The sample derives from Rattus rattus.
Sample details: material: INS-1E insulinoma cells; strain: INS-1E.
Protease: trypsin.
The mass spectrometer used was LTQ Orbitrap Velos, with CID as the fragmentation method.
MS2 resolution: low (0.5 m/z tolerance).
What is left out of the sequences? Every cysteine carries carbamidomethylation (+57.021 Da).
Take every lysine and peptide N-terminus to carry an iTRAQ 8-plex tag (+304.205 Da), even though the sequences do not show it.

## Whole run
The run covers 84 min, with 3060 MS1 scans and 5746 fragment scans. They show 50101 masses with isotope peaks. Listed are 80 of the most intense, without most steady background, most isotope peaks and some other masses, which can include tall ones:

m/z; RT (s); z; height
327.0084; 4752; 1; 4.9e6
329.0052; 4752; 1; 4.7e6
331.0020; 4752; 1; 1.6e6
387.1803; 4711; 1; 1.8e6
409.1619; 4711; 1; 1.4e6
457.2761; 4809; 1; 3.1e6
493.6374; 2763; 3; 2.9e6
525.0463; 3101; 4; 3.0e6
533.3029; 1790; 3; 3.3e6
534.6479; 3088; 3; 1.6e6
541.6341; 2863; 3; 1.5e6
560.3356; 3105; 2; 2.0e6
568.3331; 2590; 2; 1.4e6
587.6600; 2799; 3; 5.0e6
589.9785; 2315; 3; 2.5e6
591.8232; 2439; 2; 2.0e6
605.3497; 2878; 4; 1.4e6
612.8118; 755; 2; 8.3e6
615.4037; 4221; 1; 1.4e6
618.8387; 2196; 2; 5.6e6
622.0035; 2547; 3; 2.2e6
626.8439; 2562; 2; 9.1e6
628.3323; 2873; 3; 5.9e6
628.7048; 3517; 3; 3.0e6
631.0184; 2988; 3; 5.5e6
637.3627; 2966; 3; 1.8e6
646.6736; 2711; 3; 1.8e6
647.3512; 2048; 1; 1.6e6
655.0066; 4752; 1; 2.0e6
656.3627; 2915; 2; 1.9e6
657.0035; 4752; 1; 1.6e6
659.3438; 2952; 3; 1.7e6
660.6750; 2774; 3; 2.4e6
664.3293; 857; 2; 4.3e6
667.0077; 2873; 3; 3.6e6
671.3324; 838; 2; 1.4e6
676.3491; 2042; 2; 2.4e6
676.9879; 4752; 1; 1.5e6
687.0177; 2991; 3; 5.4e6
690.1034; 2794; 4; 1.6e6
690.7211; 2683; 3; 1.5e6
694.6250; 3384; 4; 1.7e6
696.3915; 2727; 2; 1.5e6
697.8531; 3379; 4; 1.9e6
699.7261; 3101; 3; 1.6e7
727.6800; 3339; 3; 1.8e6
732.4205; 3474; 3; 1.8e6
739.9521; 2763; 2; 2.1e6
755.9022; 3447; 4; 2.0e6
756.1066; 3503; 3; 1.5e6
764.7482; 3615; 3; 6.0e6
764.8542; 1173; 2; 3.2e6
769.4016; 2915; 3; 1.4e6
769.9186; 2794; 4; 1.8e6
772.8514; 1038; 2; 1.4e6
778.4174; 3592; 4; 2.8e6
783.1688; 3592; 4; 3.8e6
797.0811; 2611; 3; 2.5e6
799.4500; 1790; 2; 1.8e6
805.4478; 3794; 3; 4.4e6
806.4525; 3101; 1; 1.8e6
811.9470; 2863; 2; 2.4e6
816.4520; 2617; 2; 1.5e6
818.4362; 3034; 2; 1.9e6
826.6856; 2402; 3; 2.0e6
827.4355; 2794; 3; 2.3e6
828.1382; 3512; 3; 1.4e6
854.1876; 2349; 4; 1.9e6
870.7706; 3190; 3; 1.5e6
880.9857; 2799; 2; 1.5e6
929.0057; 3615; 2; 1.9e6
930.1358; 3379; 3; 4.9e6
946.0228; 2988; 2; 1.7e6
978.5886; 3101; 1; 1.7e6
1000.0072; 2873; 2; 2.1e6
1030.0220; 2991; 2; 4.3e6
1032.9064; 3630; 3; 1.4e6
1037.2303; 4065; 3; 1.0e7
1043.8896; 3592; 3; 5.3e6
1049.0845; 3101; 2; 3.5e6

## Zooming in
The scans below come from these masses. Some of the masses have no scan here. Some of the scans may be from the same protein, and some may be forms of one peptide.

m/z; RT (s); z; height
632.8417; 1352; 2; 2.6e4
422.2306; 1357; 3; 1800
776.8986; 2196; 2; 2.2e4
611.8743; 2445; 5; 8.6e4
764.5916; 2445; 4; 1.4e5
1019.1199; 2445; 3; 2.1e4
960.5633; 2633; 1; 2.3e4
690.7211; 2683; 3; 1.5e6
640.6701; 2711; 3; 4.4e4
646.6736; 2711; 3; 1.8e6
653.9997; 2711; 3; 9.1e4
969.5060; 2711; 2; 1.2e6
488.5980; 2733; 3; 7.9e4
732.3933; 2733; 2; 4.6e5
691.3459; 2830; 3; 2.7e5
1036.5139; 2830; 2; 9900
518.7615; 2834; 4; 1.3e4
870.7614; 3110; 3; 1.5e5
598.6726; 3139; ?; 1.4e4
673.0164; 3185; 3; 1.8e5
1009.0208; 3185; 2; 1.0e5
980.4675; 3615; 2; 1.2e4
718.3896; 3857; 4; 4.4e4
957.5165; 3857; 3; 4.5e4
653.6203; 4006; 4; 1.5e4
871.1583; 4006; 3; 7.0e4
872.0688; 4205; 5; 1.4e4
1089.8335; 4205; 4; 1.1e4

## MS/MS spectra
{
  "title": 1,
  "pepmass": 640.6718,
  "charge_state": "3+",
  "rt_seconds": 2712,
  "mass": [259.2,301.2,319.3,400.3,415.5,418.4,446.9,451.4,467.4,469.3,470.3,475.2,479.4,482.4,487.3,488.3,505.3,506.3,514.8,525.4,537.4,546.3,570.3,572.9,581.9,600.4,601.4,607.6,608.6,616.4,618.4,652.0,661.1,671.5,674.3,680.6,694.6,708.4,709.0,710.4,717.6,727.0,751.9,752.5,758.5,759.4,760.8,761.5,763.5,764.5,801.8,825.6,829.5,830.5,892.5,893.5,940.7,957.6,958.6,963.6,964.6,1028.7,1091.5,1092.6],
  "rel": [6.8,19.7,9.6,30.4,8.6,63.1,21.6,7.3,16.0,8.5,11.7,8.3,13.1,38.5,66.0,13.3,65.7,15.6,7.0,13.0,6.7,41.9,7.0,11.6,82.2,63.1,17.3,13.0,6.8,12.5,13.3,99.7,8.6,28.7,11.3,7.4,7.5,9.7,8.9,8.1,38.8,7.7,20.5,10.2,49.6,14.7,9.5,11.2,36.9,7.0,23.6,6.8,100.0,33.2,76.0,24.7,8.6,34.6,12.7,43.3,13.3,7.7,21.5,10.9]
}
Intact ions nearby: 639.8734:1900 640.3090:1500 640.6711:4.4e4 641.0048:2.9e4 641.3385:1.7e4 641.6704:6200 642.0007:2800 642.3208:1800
Peak assignments: 301.2 = y3, 400.3 = y4, 415.5 = y9^2, 418.4 = b1, 469.3 = y5-18, 470.3 = y5-17 or y10-18^2, 479.4 = y10^2, 487.3 = y5, 488.3 = y5 isotope, 505.3 = b2, 506.3 = b2 isotope, 514.8 = y11^2, 570.3 = y12-18^2, 572.9 = b8-18^2, 581.9 = b8^2, 600.4 = y6, 601.4 = y6 isotope, 616.4 = b3-18 or b9-18^2, 652.0 = b10-18^2, 661.1 = b10^2, 671.5 = y7, 708.4 = y14^2 or b11-18^2, 717.6 = b11^2, 751.9 = y15^2, 758.5 = y8, 759.4 = y8 isotope, 763.5 = b4, 764.5 = b4 isotope, 829.5 = y9, 830.5 = y9 isotope, 892.5 = b5, 893.5 = b5 isotope, 957.6 = y10, 958.6 = y10 isotope, 963.6 = b6, 964.6 = b6 isotope, 1028.7 = y11, 1091.5 = b7, 1092.6 = b7 isotope
Best match: LSEEEAQASAISVGS[-18.0106]R (55%); LSEEEAQASAIS[-18.0106]VGSR (15%); LSEEEAQAS[-18.0106]AISVGSR (10%); other (20%)
These differ only in where the modification sits.
Protein: Tubulin-folding cofactor B (Tbcb, Q1RP74, Rattus norvegicus)

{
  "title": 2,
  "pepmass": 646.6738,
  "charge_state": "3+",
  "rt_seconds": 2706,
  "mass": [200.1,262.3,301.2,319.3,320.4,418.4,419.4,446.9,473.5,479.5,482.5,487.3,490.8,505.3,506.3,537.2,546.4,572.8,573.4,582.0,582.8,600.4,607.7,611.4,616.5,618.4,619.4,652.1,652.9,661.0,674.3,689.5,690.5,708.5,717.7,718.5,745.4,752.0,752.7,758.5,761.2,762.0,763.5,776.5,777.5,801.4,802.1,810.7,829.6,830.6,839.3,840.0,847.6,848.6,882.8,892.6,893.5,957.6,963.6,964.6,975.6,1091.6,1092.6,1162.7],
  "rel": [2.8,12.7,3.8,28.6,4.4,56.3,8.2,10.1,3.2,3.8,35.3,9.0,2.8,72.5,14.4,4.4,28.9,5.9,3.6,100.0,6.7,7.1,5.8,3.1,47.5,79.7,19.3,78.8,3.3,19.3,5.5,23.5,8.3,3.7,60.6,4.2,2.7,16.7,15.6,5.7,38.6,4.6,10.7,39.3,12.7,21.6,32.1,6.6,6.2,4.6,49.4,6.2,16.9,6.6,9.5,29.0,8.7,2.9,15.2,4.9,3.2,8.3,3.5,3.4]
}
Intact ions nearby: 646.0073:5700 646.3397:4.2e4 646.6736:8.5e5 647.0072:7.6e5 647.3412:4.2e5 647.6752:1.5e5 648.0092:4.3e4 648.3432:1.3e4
Peak assignments: 262.3 = y2, 301.2 = y3-18, 319.3 = y3, 418.4 = b1 or y4, 446.9 = b5^2, 479.5 = y10-18^2, 482.5 = b6^2, 487.3 = y5-18 or b2-18, 505.3 = y5, 506.3 = y5 isotope, 546.4 = b7^2, 582.0 = b8^2, 600.4 = y6-18, 616.5 = b9-18^2 or b3-18, 618.4 = y6, 619.4 = y6 isotope, 652.1 = b10-18^2, 661.0 = b10^2, 689.5 = y7, 690.5 = y7 isotope, 717.7 = b11^2 or y14^2, 745.4 = b4-18, 752.0 = b12-18^2 or y15-18^2, 758.5 = y8-18, 761.2 = y15^2 or b12^2, 763.5 = b4, 776.5 = y8, 777.5 = y8 isotope, 801.4 = b13-18^2, 810.7 = b13^2, 839.3 = b14^2, 847.6 = y9, 848.6 = y9 isotope, 882.8 = b15^2, 892.6 = b5, 893.5 = b5 isotope, 957.6 = y10-18, 963.6 = b6, 964.6 = b6 isotope, 975.6 = y10, 1091.6 = b7, 1092.6 = b7 isotope, 1162.7 = b8
Best match: LSEEEAQASAISVGSR (99%)
Protein: Tubulin-folding cofactor B (Tbcb, Q1RP74, Rattus norvegicus)

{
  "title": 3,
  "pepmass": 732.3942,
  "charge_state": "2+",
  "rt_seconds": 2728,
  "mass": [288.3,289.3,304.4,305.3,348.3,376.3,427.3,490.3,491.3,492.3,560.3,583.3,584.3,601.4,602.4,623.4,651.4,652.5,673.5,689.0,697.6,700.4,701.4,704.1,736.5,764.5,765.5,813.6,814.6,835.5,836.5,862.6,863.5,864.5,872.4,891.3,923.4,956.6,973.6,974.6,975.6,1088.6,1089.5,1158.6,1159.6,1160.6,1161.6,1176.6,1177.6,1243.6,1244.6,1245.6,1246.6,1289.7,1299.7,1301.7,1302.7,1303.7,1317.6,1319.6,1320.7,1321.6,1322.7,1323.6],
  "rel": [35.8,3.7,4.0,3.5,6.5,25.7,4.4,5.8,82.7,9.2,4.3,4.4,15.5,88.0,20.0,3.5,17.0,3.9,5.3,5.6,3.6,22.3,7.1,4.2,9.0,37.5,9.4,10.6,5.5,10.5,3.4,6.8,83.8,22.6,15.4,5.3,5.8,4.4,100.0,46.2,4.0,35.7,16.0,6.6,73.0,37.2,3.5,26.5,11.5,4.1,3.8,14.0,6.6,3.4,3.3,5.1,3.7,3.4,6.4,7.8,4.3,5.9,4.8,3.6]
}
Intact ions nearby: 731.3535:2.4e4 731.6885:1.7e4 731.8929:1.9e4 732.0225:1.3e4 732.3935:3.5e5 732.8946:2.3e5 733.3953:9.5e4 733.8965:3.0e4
Peak assignments: 288.3 = y2, 348.3 = a1, 376.3 = b1, 491.3 = b2, 492.3 = b2 isotope, 583.3 = y5-18, 584.3 = y5-17, 601.4 = y5, 602.4 = y5 isotope, 623.4 = a3, 651.4 = b3, 652.5 = b3 isotope, 700.4 = y6, 701.4 = y6 isotope, 736.5 = a4, 764.5 = b4, 765.5 = b4 isotope, 813.6 = y7, 814.6 = y7 isotope, 835.5 = a5, 863.5 = b5, 864.5 = b5 isotope, 956.6 = y8-17, 973.6 = y8, 974.6 = y8 isotope, 1088.6 = y9, 1089.5 = y9 isotope, 1158.6 = b8-18, 1176.6 = b8, 1177.6 = b8 isotope, 1289.7 = b9
Best match: ADCLVPSEIR (99%)
Protein: Septin-5 (Septin5, Q9JJM9, Rattus norvegicus)

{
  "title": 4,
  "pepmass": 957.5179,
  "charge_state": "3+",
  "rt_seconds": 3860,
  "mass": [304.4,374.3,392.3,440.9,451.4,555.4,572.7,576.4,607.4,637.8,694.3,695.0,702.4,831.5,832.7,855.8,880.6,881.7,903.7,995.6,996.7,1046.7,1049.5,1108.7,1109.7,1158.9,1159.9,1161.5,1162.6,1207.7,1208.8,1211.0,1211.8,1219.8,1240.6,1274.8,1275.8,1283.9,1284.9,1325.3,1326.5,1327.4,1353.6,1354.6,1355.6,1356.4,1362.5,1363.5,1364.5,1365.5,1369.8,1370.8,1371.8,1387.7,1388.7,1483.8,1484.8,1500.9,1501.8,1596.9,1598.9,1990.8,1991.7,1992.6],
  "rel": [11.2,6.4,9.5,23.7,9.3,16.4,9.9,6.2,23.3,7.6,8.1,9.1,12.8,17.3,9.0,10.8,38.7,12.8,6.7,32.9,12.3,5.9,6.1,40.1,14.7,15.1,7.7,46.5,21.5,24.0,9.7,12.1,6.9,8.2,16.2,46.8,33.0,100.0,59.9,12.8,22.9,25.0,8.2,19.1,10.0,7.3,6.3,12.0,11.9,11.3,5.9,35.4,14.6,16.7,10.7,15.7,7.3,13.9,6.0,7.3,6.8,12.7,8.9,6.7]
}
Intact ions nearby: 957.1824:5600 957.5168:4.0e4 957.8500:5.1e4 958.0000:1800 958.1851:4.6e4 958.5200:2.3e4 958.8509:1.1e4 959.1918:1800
Peak assignments: 304.4 = y2^2, 392.3 = b1, 440.9 = y5^2, 451.4 = y1, 555.4 = b2, 607.4 = y2, 637.8 = b8^2, 694.3 = b9^2, 702.4 = b3, 831.5 = b4, 855.8 = y12^2, 880.6 = y5, 881.7 = y5 isotope, 995.6 = y6, 996.7 = y6 isotope, 1046.7 = b6, 1108.7 = y7, 1109.7 = y7 isotope, 1158.9 = y17^2, 1161.5 = b7, 1162.6 = b7 isotope, 1207.7 = y8, 1208.8 = y8 isotope, 1211.0 = b18^2, 1240.6 = y18^2, 1274.8 = b8, 1275.8 = b8 isotope, 1369.8 = b9-18, 1370.8 = y9, 1371.8 = y9 isotope, 1387.7 = b9, 1388.7 = b9 isotope, 1483.8 = y10 or b10-17, 1500.9 = b10, 1501.8 = b10 isotope, 1596.9 = y11
Best match: SYFENTDILIYVIDSADRK (99%)
Protein: ADP-ribosylation factor-like protein 3 (Arl3, P37996, Rattus norvegicus)

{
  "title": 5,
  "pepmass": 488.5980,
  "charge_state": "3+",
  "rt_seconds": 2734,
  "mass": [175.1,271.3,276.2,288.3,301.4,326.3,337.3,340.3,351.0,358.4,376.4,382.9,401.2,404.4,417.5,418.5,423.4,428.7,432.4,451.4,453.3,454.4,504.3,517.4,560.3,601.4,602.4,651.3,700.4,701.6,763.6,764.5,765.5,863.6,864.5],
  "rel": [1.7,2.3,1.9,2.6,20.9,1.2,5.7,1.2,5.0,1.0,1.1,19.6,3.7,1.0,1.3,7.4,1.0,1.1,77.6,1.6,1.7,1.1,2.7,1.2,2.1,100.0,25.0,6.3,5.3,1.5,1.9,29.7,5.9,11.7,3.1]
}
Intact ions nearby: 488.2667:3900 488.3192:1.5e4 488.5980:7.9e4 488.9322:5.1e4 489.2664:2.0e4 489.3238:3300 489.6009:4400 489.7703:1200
Same neutral mass as scan 3, at another charge and at about the same time. The peaks in common include scan 3's b3, b4, b5, y2, y5 and y6.
Peak assignments: 271.3 = y2-17, 288.3 = y2, 301.4 = y5^2, 351.0 = y6^2, 382.9 = b4^2, 432.4 = b5^2, 504.3 = y4, 601.4 = y5, 602.4 = y5 isotope, 651.3 = b3, 700.4 = y6, 701.6 = y6 isotope, 764.5 = b4, 765.5 = b4 isotope, 863.6 = b5, 864.5 = b5 isotope
Best match: ADCLVPSEIR (99%)
Protein: Septin-5 (Septin5, Q9JJM9, Rattus norvegicus)

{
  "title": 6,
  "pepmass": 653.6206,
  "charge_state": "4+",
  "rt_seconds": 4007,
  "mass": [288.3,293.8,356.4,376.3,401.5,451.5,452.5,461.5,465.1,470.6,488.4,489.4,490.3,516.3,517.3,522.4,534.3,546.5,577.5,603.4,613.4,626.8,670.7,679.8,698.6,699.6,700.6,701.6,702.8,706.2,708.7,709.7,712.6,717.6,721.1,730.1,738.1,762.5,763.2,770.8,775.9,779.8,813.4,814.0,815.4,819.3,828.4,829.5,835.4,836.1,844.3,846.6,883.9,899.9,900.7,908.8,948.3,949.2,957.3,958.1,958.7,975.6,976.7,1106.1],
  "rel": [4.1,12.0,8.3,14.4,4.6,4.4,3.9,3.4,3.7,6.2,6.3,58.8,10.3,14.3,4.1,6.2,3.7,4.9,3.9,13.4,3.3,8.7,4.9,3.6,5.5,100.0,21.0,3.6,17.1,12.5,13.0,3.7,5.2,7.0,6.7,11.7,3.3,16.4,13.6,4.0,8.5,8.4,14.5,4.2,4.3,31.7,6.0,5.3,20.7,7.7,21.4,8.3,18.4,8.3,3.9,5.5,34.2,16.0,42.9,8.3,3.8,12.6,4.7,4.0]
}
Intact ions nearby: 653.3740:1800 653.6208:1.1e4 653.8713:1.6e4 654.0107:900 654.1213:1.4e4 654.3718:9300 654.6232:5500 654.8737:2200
Peak assignments: 288.3 = y2, 376.3 = b1, 401.5 = y3, 461.5 = a2, 488.4 = y8^2, 489.4 = b2, 490.3 = b2 isotope, 516.3 = y4, 517.3 = y4 isotope, 603.4 = y5, 699.6 = b4, 700.6 = b4 isotope, 706.2 = b10^2, 708.7 = y18^3, 717.6 = y6, 730.1 = y12^2, 762.5 = b11^2, 779.8 = y13^2, 819.3 = b12^2, 828.4 = y7-18, 844.3 = y14^2, 846.6 = y7, 883.9 = b13^2, 948.3 = b14^2, 957.3 = y16^2, 975.6 = y8, 976.7 = y8 isotope, 1106.1 = b17^2
Best match: AIPLPEEVTRILEENSDLIR (99%)
Protein: Elongation factor-like GTPase 1 (Efl1, A6JCK4, Rattus norvegicus)

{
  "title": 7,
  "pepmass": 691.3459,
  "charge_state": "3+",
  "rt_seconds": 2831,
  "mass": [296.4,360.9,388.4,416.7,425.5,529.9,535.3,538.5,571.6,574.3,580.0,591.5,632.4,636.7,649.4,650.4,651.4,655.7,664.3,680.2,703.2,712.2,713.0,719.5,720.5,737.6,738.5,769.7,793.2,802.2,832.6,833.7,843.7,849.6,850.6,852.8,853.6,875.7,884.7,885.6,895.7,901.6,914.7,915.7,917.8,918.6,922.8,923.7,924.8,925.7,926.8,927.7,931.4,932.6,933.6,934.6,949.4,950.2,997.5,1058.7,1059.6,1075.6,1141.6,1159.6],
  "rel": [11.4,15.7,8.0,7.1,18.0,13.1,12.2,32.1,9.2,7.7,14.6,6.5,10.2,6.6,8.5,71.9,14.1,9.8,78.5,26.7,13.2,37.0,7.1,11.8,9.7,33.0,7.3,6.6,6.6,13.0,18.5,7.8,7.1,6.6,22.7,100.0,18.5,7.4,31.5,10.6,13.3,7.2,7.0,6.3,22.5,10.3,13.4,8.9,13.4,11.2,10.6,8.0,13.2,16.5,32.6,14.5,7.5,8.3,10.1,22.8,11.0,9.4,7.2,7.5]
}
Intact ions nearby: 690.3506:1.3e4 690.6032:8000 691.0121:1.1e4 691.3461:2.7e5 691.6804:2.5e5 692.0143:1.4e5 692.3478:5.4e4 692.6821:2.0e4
Peak assignments: 296.4 = y4^2, 360.9 = y5^2, 425.5 = y6^2, 535.3 = b2, 538.5 = y8^2, 591.5 = y4, 632.4 = b3-18, 650.4 = b3, 651.4 = b3 isotope, 712.2 = y11^2, 719.5 = b4-18, 737.6 = b4, 738.5 = b4 isotope, 769.7 = y12^2, 832.6 = b5-18 or y6-17, 849.6 = y6, 850.6 = b5, 997.5 = b6, 1075.6 = y8
Best match: TEDSLM[+15.9949]PEEEFLRR (99%)
Protein: Splicing factor 3A subunit 1 (Sf3a1, D3ZQM0, Rattus norvegicus)

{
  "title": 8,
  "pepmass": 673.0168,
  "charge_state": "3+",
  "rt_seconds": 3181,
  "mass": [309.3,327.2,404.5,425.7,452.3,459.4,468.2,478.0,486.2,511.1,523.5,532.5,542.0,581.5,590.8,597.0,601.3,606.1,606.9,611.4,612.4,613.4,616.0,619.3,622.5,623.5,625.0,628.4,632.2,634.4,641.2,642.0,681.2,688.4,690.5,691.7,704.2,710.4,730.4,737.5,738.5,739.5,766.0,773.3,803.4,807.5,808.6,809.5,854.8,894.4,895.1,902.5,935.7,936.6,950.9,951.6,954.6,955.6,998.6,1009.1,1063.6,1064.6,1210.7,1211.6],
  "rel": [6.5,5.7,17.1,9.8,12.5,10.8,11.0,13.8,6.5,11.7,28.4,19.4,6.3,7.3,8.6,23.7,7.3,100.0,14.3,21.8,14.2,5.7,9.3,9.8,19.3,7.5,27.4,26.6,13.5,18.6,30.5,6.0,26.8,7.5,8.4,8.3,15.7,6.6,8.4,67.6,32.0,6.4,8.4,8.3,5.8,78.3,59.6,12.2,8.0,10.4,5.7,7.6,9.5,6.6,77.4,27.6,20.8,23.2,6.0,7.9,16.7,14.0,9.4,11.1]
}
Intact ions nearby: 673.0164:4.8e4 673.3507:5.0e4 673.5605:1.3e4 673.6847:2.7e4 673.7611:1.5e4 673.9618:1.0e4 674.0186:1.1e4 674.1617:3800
Peak assignments: 404.5 = y8^2, 452.3 = b1, 478.0 = y9^2, 542.0 = y10^2, 597.0 = b8-18^2, 606.1 = b8^2, 611.4 = y6, 622.5 = b3, 623.5 = b3 isotope, 641.2 = y12^2, 704.2 = b10^2, 710.4 = y7, 737.5 = b4, 738.5 = b4 isotope, 807.5 = y8, 935.7 = b6, 936.6 = b6 isotope, 950.9 = b15^2, 954.6 = y9, 1063.6 = b7, 1064.6 = b7 isotope, 1210.7 = b8
Best match: M[+15.9949]GLDPTQFPVGEHGIV (99%)
Protein: Methylthioribulose-1-phosphate dehydratase (Apip, D3ZUI1, Rattus norvegicus)

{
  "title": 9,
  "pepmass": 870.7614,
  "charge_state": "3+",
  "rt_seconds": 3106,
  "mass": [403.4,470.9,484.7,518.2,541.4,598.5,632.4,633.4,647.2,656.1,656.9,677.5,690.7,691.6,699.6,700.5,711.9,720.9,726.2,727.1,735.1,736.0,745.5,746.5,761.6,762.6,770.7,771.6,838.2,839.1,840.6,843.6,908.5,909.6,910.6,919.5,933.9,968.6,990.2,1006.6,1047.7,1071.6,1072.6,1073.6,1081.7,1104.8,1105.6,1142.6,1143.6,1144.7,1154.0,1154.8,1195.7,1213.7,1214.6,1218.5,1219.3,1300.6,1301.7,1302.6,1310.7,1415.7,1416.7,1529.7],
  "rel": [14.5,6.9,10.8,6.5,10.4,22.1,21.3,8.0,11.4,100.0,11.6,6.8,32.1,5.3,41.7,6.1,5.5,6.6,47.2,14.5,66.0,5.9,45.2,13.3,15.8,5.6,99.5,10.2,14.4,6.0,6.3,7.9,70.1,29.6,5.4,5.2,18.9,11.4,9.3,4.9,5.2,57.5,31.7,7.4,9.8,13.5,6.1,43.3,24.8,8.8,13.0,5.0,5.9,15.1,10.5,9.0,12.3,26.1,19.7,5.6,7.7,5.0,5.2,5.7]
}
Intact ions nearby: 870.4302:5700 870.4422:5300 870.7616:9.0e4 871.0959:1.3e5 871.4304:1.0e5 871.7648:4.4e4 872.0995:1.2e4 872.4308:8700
Peak assignments: 403.4 = y3, 484.7 = b5^2, 518.2 = y4, 541.4 = b6^2, 598.5 = b7^2 or y10-18^2, 632.4 = y5, 633.4 = y5 isotope, 656.1 = b8^2, 677.5 = b3, 690.7 = b9-18^2, 699.6 = b9^2, 726.2 = b10-18^2, 735.1 = b10^2, 745.5 = y6, 746.5 = y6 isotope, 761.6 = b11-18^2, 770.7 = b11^2, 840.6 = b4, 908.5 = y7, 909.6 = y7 isotope, 933.9 = b13^2, 968.6 = b5, 990.2 = b14^2, 1071.6 = y8, 1072.6 = y8 isotope, 1081.7 = b6, 1104.8 = b16^2, 1142.6 = y9, 1143.6 = y9 isotope, 1213.7 = y10, 1214.6 = y10 isotope, 1218.5 = b18^2, 1300.6 = y11, 1301.7 = y11 isotope, 1310.7 = b8, 1415.7 = y12, 1416.7 = y12 isotope, 1529.7 = y13
Best match: SREYQLNDSAAYYLNDLDR (99%)
Protein: Guanine nucleotide-binding protein G(i) subunit alpha-1 (Gnai1, P10824, Rattus norvegicus)

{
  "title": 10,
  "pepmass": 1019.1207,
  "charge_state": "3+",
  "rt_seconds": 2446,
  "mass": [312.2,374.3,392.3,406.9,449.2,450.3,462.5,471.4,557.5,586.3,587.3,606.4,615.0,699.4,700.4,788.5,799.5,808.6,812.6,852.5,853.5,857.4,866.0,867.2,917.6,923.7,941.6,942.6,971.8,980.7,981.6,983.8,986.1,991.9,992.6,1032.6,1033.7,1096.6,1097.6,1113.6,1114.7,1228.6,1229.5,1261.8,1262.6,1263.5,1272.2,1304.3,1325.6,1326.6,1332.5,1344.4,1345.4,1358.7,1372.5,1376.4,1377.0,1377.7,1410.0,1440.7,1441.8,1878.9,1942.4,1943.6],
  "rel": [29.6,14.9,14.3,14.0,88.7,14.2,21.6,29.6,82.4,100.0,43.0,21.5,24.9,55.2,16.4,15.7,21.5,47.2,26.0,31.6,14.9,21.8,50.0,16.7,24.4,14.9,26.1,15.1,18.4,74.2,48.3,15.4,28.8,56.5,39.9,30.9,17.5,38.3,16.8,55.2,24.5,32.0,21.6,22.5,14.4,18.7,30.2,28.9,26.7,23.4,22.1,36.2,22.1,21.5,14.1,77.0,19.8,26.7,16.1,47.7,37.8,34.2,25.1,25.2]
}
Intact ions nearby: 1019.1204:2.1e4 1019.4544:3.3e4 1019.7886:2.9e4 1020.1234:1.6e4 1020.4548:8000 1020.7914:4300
Peak assignments: 312.2 = y2, 392.3 = b1, 406.9 = y6^2, 449.2 = y3, 450.3 = y3 isotope, 471.4 = y7^2, 557.5 = y9^2, 586.3 = y4, 587.3 = y4 isotope, 606.4 = b3, 615.0 = y10^2, 699.4 = y5, 700.4 = y5 isotope, 799.5 = y13-18^2, 808.6 = y13^2, 812.6 = y6, 852.5 = b5, 853.5 = b5 isotope, 866.0 = y14^2, 923.7 = y15^2, 941.6 = y7, 942.6 = y7 isotope, 980.7 = y16^2, 1096.6 = b7, 1097.6 = b7 isotope, 1113.6 = y9, 1114.7 = y9 isotope, 1228.6 = y10, 1229.5 = y10 isotope, 1304.3 = b20^2, 1325.6 = b9, 1326.6 = b9 isotope, 1332.5 = y22^2, 1372.5 = b21^2, 1440.7 = b10, 1441.8 = b10 isotope
Best match: SLTM[+15.9949]VEDNDDEEEDGDELLHHHR (99%)
Protein: Prelamin-A/C (Lmna, P48679, Rattus norvegicus)

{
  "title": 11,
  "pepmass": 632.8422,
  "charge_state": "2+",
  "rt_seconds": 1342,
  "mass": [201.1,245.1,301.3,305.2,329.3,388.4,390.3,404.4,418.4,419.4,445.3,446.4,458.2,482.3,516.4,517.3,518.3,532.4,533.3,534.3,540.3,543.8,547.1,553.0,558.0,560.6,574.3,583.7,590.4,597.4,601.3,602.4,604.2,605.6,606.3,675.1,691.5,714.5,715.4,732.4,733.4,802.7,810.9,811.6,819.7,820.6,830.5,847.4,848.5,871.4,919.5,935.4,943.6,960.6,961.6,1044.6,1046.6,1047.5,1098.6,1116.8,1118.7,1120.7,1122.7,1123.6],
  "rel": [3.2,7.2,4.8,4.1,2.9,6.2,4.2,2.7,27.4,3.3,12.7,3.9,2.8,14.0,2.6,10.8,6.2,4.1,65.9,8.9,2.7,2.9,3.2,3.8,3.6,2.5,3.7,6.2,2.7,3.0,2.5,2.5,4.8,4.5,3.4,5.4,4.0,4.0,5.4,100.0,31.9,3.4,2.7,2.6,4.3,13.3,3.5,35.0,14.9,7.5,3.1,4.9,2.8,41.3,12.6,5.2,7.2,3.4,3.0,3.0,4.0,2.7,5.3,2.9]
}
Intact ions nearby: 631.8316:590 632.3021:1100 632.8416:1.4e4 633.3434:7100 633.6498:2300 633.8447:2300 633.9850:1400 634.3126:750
Peak assignments: 390.3 = a1, 418.4 = b1, 419.4 = b1 isotope, 445.3 = y4, 446.4 = y4 isotope, 533.3 = b2, 534.3 = b2 isotope, 574.3 = y5, 590.4 = b3, 691.5 = b4, 715.4 = y7-17, 732.4 = y7, 733.4 = y7 isotope, 820.6 = b5, 847.4 = y8, 848.5 = y8 isotope, 919.5 = b6
Best match: LDGTEVNGR (99%)
Protein: Serine and arginine rich splicing factor 4 (Srsf4, G3V798, Rattus norvegicus)

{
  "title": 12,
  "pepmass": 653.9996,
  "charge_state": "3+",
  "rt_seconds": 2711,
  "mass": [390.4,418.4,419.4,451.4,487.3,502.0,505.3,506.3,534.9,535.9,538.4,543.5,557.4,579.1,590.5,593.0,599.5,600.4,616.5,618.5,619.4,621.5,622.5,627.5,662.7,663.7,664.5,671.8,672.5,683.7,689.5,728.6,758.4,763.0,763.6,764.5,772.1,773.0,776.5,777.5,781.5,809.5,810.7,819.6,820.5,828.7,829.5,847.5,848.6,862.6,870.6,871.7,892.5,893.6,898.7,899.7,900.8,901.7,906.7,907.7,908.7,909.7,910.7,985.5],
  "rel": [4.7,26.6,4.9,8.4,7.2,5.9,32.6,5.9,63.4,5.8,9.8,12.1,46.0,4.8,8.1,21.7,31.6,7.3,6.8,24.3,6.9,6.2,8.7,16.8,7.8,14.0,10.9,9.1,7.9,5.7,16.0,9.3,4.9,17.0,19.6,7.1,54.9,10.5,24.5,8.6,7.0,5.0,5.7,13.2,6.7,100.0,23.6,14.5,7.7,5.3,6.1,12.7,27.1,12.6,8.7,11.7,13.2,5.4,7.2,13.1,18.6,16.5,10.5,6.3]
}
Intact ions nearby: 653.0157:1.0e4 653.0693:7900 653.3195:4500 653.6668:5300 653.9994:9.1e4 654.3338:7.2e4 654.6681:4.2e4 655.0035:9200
Peak assignments: nothing assigned
Best match: unidentified

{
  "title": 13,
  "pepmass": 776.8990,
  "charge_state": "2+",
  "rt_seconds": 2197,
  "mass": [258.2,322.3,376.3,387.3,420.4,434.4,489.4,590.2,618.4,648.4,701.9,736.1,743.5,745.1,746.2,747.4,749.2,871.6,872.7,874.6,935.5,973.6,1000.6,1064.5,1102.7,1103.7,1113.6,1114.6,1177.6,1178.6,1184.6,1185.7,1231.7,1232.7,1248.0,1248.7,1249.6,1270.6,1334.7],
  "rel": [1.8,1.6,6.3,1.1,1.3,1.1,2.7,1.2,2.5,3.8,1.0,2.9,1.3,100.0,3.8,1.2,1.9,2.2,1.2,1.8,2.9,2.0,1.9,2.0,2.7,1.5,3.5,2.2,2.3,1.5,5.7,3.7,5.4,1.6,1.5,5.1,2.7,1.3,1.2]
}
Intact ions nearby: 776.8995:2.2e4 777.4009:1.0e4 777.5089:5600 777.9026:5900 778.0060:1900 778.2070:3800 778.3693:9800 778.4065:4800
Peak assignments: 376.3 = b1, 489.4 = b2, 618.4 = b3, 935.5 = y7, 973.6 = b6, 1102.7 = b7, 1103.7 = b7 isotope, 1177.6 = y9, 1178.6 = y9 isotope, 1231.7 = b8, 1232.7 = b8 isotope
Best match: ALEQQVEEM[+15.9949]R (90%)
Protein: Myosin-10 (Myh10, Q9JLT0, Rattus norvegicus)

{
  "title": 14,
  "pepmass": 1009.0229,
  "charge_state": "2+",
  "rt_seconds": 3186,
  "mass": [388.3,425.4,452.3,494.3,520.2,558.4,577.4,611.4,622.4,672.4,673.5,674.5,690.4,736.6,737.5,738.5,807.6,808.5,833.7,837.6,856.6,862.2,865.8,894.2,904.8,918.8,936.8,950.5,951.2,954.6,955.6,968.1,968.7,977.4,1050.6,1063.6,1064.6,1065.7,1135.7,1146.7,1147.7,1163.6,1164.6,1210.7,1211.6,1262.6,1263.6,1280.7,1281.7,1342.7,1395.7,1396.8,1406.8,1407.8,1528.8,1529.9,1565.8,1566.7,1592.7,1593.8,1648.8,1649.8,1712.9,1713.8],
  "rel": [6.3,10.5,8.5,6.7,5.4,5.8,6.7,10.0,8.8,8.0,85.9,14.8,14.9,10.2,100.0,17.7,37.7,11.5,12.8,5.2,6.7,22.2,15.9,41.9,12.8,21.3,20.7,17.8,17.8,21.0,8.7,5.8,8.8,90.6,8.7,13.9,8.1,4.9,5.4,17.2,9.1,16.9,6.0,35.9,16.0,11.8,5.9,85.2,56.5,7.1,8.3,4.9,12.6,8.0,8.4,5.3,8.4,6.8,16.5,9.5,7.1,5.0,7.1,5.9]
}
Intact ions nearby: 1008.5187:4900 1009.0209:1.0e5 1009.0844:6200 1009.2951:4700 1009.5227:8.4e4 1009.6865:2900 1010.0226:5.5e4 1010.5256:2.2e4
Same neutral mass as scan 8, at another charge and at about the same time. Recurring here: scan 8's b3, b4, b7, b8, b15^2, y6, y8 and y9.
Peak assignments: 425.4 = y4, 452.3 = b1, 611.4 = y6, 622.4 = b3, 737.5 = b4, 738.5 = b4 isotope, 807.6 = y8, 808.5 = y8 isotope, 865.8 = b13^2, 894.2 = b14^2, 950.5 = b15^2, 954.6 = y9, 955.6 = y9 isotope, 1063.6 = b7, 1210.7 = b8, 1211.6 = b8 isotope, 1262.6 = y12-18, 1280.7 = y12, 1281.7 = y12 isotope, 1395.7 = y13, 1396.8 = y13 isotope, 1406.8 = b10, 1407.8 = b10 isotope, 1565.8 = y15, 1566.7 = y15 isotope, 1592.7 = b12, 1593.8 = b12 isotope, 1712.9 = b13-17, 1713.8 = b13-17 isotope
Best match: M[+15.9949]GLDPTQFPVGEHGIV (99%)
Protein: Methylthioribulose-1-phosphate dehydratase (Apip, D3ZUI1, Rattus norvegicus)

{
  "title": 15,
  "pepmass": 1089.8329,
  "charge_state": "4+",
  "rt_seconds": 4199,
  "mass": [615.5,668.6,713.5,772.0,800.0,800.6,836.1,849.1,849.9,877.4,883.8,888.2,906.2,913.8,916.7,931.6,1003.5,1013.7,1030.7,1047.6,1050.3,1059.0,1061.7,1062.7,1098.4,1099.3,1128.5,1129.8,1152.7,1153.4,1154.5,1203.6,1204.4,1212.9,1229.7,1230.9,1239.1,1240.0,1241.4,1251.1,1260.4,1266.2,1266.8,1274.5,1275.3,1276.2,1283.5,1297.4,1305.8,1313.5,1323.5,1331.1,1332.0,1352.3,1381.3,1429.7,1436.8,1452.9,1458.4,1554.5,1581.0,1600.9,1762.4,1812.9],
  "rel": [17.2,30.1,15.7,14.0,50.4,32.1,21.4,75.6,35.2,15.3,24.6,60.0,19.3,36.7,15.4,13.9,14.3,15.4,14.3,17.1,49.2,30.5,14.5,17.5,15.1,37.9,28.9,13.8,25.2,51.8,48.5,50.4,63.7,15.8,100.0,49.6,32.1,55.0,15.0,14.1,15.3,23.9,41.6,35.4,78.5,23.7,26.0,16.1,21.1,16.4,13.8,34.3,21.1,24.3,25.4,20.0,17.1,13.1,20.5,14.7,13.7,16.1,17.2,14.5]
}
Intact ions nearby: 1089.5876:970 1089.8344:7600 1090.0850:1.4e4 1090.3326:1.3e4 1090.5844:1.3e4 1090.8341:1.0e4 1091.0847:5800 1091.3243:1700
Peak assignments: 615.5 = b8^2, 668.6 = b3, 883.8 = y2, 1098.4 = b18-18^2, 1128.5 = b7, 1152.7 = y15^2, 1203.6 = y16^2, 1229.7 = b8, 1239.1 = y17^2, 1274.5 = y18^2, 1331.1 = y19^2
Best match: TFDPFSETPVDGVIAATCSVQVISGQFLSDKK (90%)
Protein: 1-phosphatidylinositol 4,5-bisphosphate phosphodiesterase beta-4 (Plcb4, Q9QW07, Rattus norvegicus)

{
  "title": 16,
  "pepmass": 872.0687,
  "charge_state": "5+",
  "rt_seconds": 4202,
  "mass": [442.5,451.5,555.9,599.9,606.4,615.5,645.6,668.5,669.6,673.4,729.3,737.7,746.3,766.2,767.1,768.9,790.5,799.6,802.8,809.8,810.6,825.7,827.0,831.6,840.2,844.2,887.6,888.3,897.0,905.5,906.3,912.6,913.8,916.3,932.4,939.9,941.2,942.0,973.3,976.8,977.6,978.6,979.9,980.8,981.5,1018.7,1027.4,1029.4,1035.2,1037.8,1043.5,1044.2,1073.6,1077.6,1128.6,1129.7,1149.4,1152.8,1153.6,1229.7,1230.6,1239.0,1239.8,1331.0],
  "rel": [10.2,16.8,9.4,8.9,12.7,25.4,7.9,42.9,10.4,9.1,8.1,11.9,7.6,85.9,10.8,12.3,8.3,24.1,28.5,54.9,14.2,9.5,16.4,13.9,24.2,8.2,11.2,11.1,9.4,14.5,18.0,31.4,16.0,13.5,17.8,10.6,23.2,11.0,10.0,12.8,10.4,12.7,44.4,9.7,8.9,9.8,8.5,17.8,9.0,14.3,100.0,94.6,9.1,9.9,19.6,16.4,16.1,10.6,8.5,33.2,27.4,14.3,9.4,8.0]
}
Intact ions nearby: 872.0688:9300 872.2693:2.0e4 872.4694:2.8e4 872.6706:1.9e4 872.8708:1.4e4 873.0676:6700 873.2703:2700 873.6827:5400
Same neutral mass as scan 15, in a different charge state and at about the same time. Shared peaks include scan 15's b3, b7, b8, y15^2, y17^2 and y19^2.
Peak assignments: 442.5 = y2^2, 451.5 = y1, 668.5 = b3, 669.6 = b3 isotope, 737.7 = y7^2, 766.2 = y8^2, 809.8 = y9^2, 912.6 = b5, 913.8 = b5 isotope, 976.8 = b16^2, 979.9 = y12^2, 1027.4 = b17^2, 1029.4 = y13^2, 1043.5 = y24^3, 1128.6 = b7, 1129.7 = b7 isotope, 1152.8 = y15^2, 1229.7 = b8, 1230.6 = b8 isotope, 1239.0 = y17^2, 1331.0 = y19^2
Best match: TFDPFSETPVDGVIAATCSVQVISGQFLSDKK (99%)
Protein: 1-phosphatidylinositol 4,5-bisphosphate phosphodiesterase beta-4 (Plcb4, Q9QW07, Rattus norvegicus)

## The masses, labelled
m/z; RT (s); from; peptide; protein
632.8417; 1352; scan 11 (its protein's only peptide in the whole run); LDGTEVNGR; Srsf4 (rests on one peptide)
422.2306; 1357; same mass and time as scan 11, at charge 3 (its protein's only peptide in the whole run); LDGTEVNGR; Srsf4 (rests on one peptide)
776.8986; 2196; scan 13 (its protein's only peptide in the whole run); ALEQQVEEM[+15.9949]R; Myh10 (rests on one peptide)
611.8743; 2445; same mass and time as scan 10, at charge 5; SLTM[+15.9949]VEDNDDEEEDGDELLHHHR; Lmna
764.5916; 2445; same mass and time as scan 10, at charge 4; SLTM[+15.9949]VEDNDDEEEDGDELLHHHR; Lmna
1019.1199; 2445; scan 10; SLTM[+15.9949]VEDNDDEEEDGDELLHHHR; Lmna
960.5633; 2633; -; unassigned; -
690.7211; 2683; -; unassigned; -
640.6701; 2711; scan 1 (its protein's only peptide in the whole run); LSEEEAQASAISVGS[-18.0106]R (site uncertain); Tbcb (rests on one peptide)
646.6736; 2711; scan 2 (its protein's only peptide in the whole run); LSEEEAQASAISVGSR; Tbcb (rests on one peptide)
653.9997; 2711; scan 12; unassigned; -
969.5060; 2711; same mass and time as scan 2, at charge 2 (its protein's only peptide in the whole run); LSEEEAQASAISVGSR; Tbcb (rests on one peptide)
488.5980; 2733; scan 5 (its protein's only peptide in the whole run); ADCLVPSEIR; Septin5 (rests on one peptide)
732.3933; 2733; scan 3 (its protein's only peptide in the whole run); ADCLVPSEIR; Septin5 (rests on one peptide)
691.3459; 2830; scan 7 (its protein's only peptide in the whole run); TEDSLM[+15.9949]PEEEFLRR; Sf3a1 (rests on one peptide)
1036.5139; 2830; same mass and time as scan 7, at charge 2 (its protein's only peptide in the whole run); TEDSLM[+15.9949]PEEEFLRR; Sf3a1 (rests on one peptide)
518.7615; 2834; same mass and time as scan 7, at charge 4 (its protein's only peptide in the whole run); TEDSLM[+15.9949]PEEEFLRR; Sf3a1 (rests on one peptide)
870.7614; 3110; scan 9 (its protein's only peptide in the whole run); SREYQLNDSAAYYLNDLDR; Gnai1 (rests on one peptide)
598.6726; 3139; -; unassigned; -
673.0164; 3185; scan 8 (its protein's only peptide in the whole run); M[+15.9949]GLDPTQFPVGEHGIV; Apip (rests on one peptide)
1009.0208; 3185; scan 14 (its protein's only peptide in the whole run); M[+15.9949]GLDPTQFPVGEHGIV; Apip (rests on one peptide)
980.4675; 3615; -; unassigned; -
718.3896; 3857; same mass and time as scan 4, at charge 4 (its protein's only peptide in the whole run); SYFENTDILIYVIDSADRK; Arl3 (rests on one peptide)
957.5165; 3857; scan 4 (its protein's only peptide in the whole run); SYFENTDILIYVIDSADRK; Arl3 (rests on one peptide)
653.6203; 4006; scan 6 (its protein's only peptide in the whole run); AIPLPEEVTRILEENSDLIR; Efl1 (rests on one peptide)
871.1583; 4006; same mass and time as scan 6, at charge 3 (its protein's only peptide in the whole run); AIPLPEEVTRILEENSDLIR; Efl1 (rests on one peptide)
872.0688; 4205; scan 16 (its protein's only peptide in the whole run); TFDPFSETPVDGVIAATCSVQVISGQFLSDKK; Plcb4 (rests on one peptide)
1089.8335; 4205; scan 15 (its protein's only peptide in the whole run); TFDPFSETPVDGVIAATCSVQVISGQFLSDKK; Plcb4 (rests on one peptide)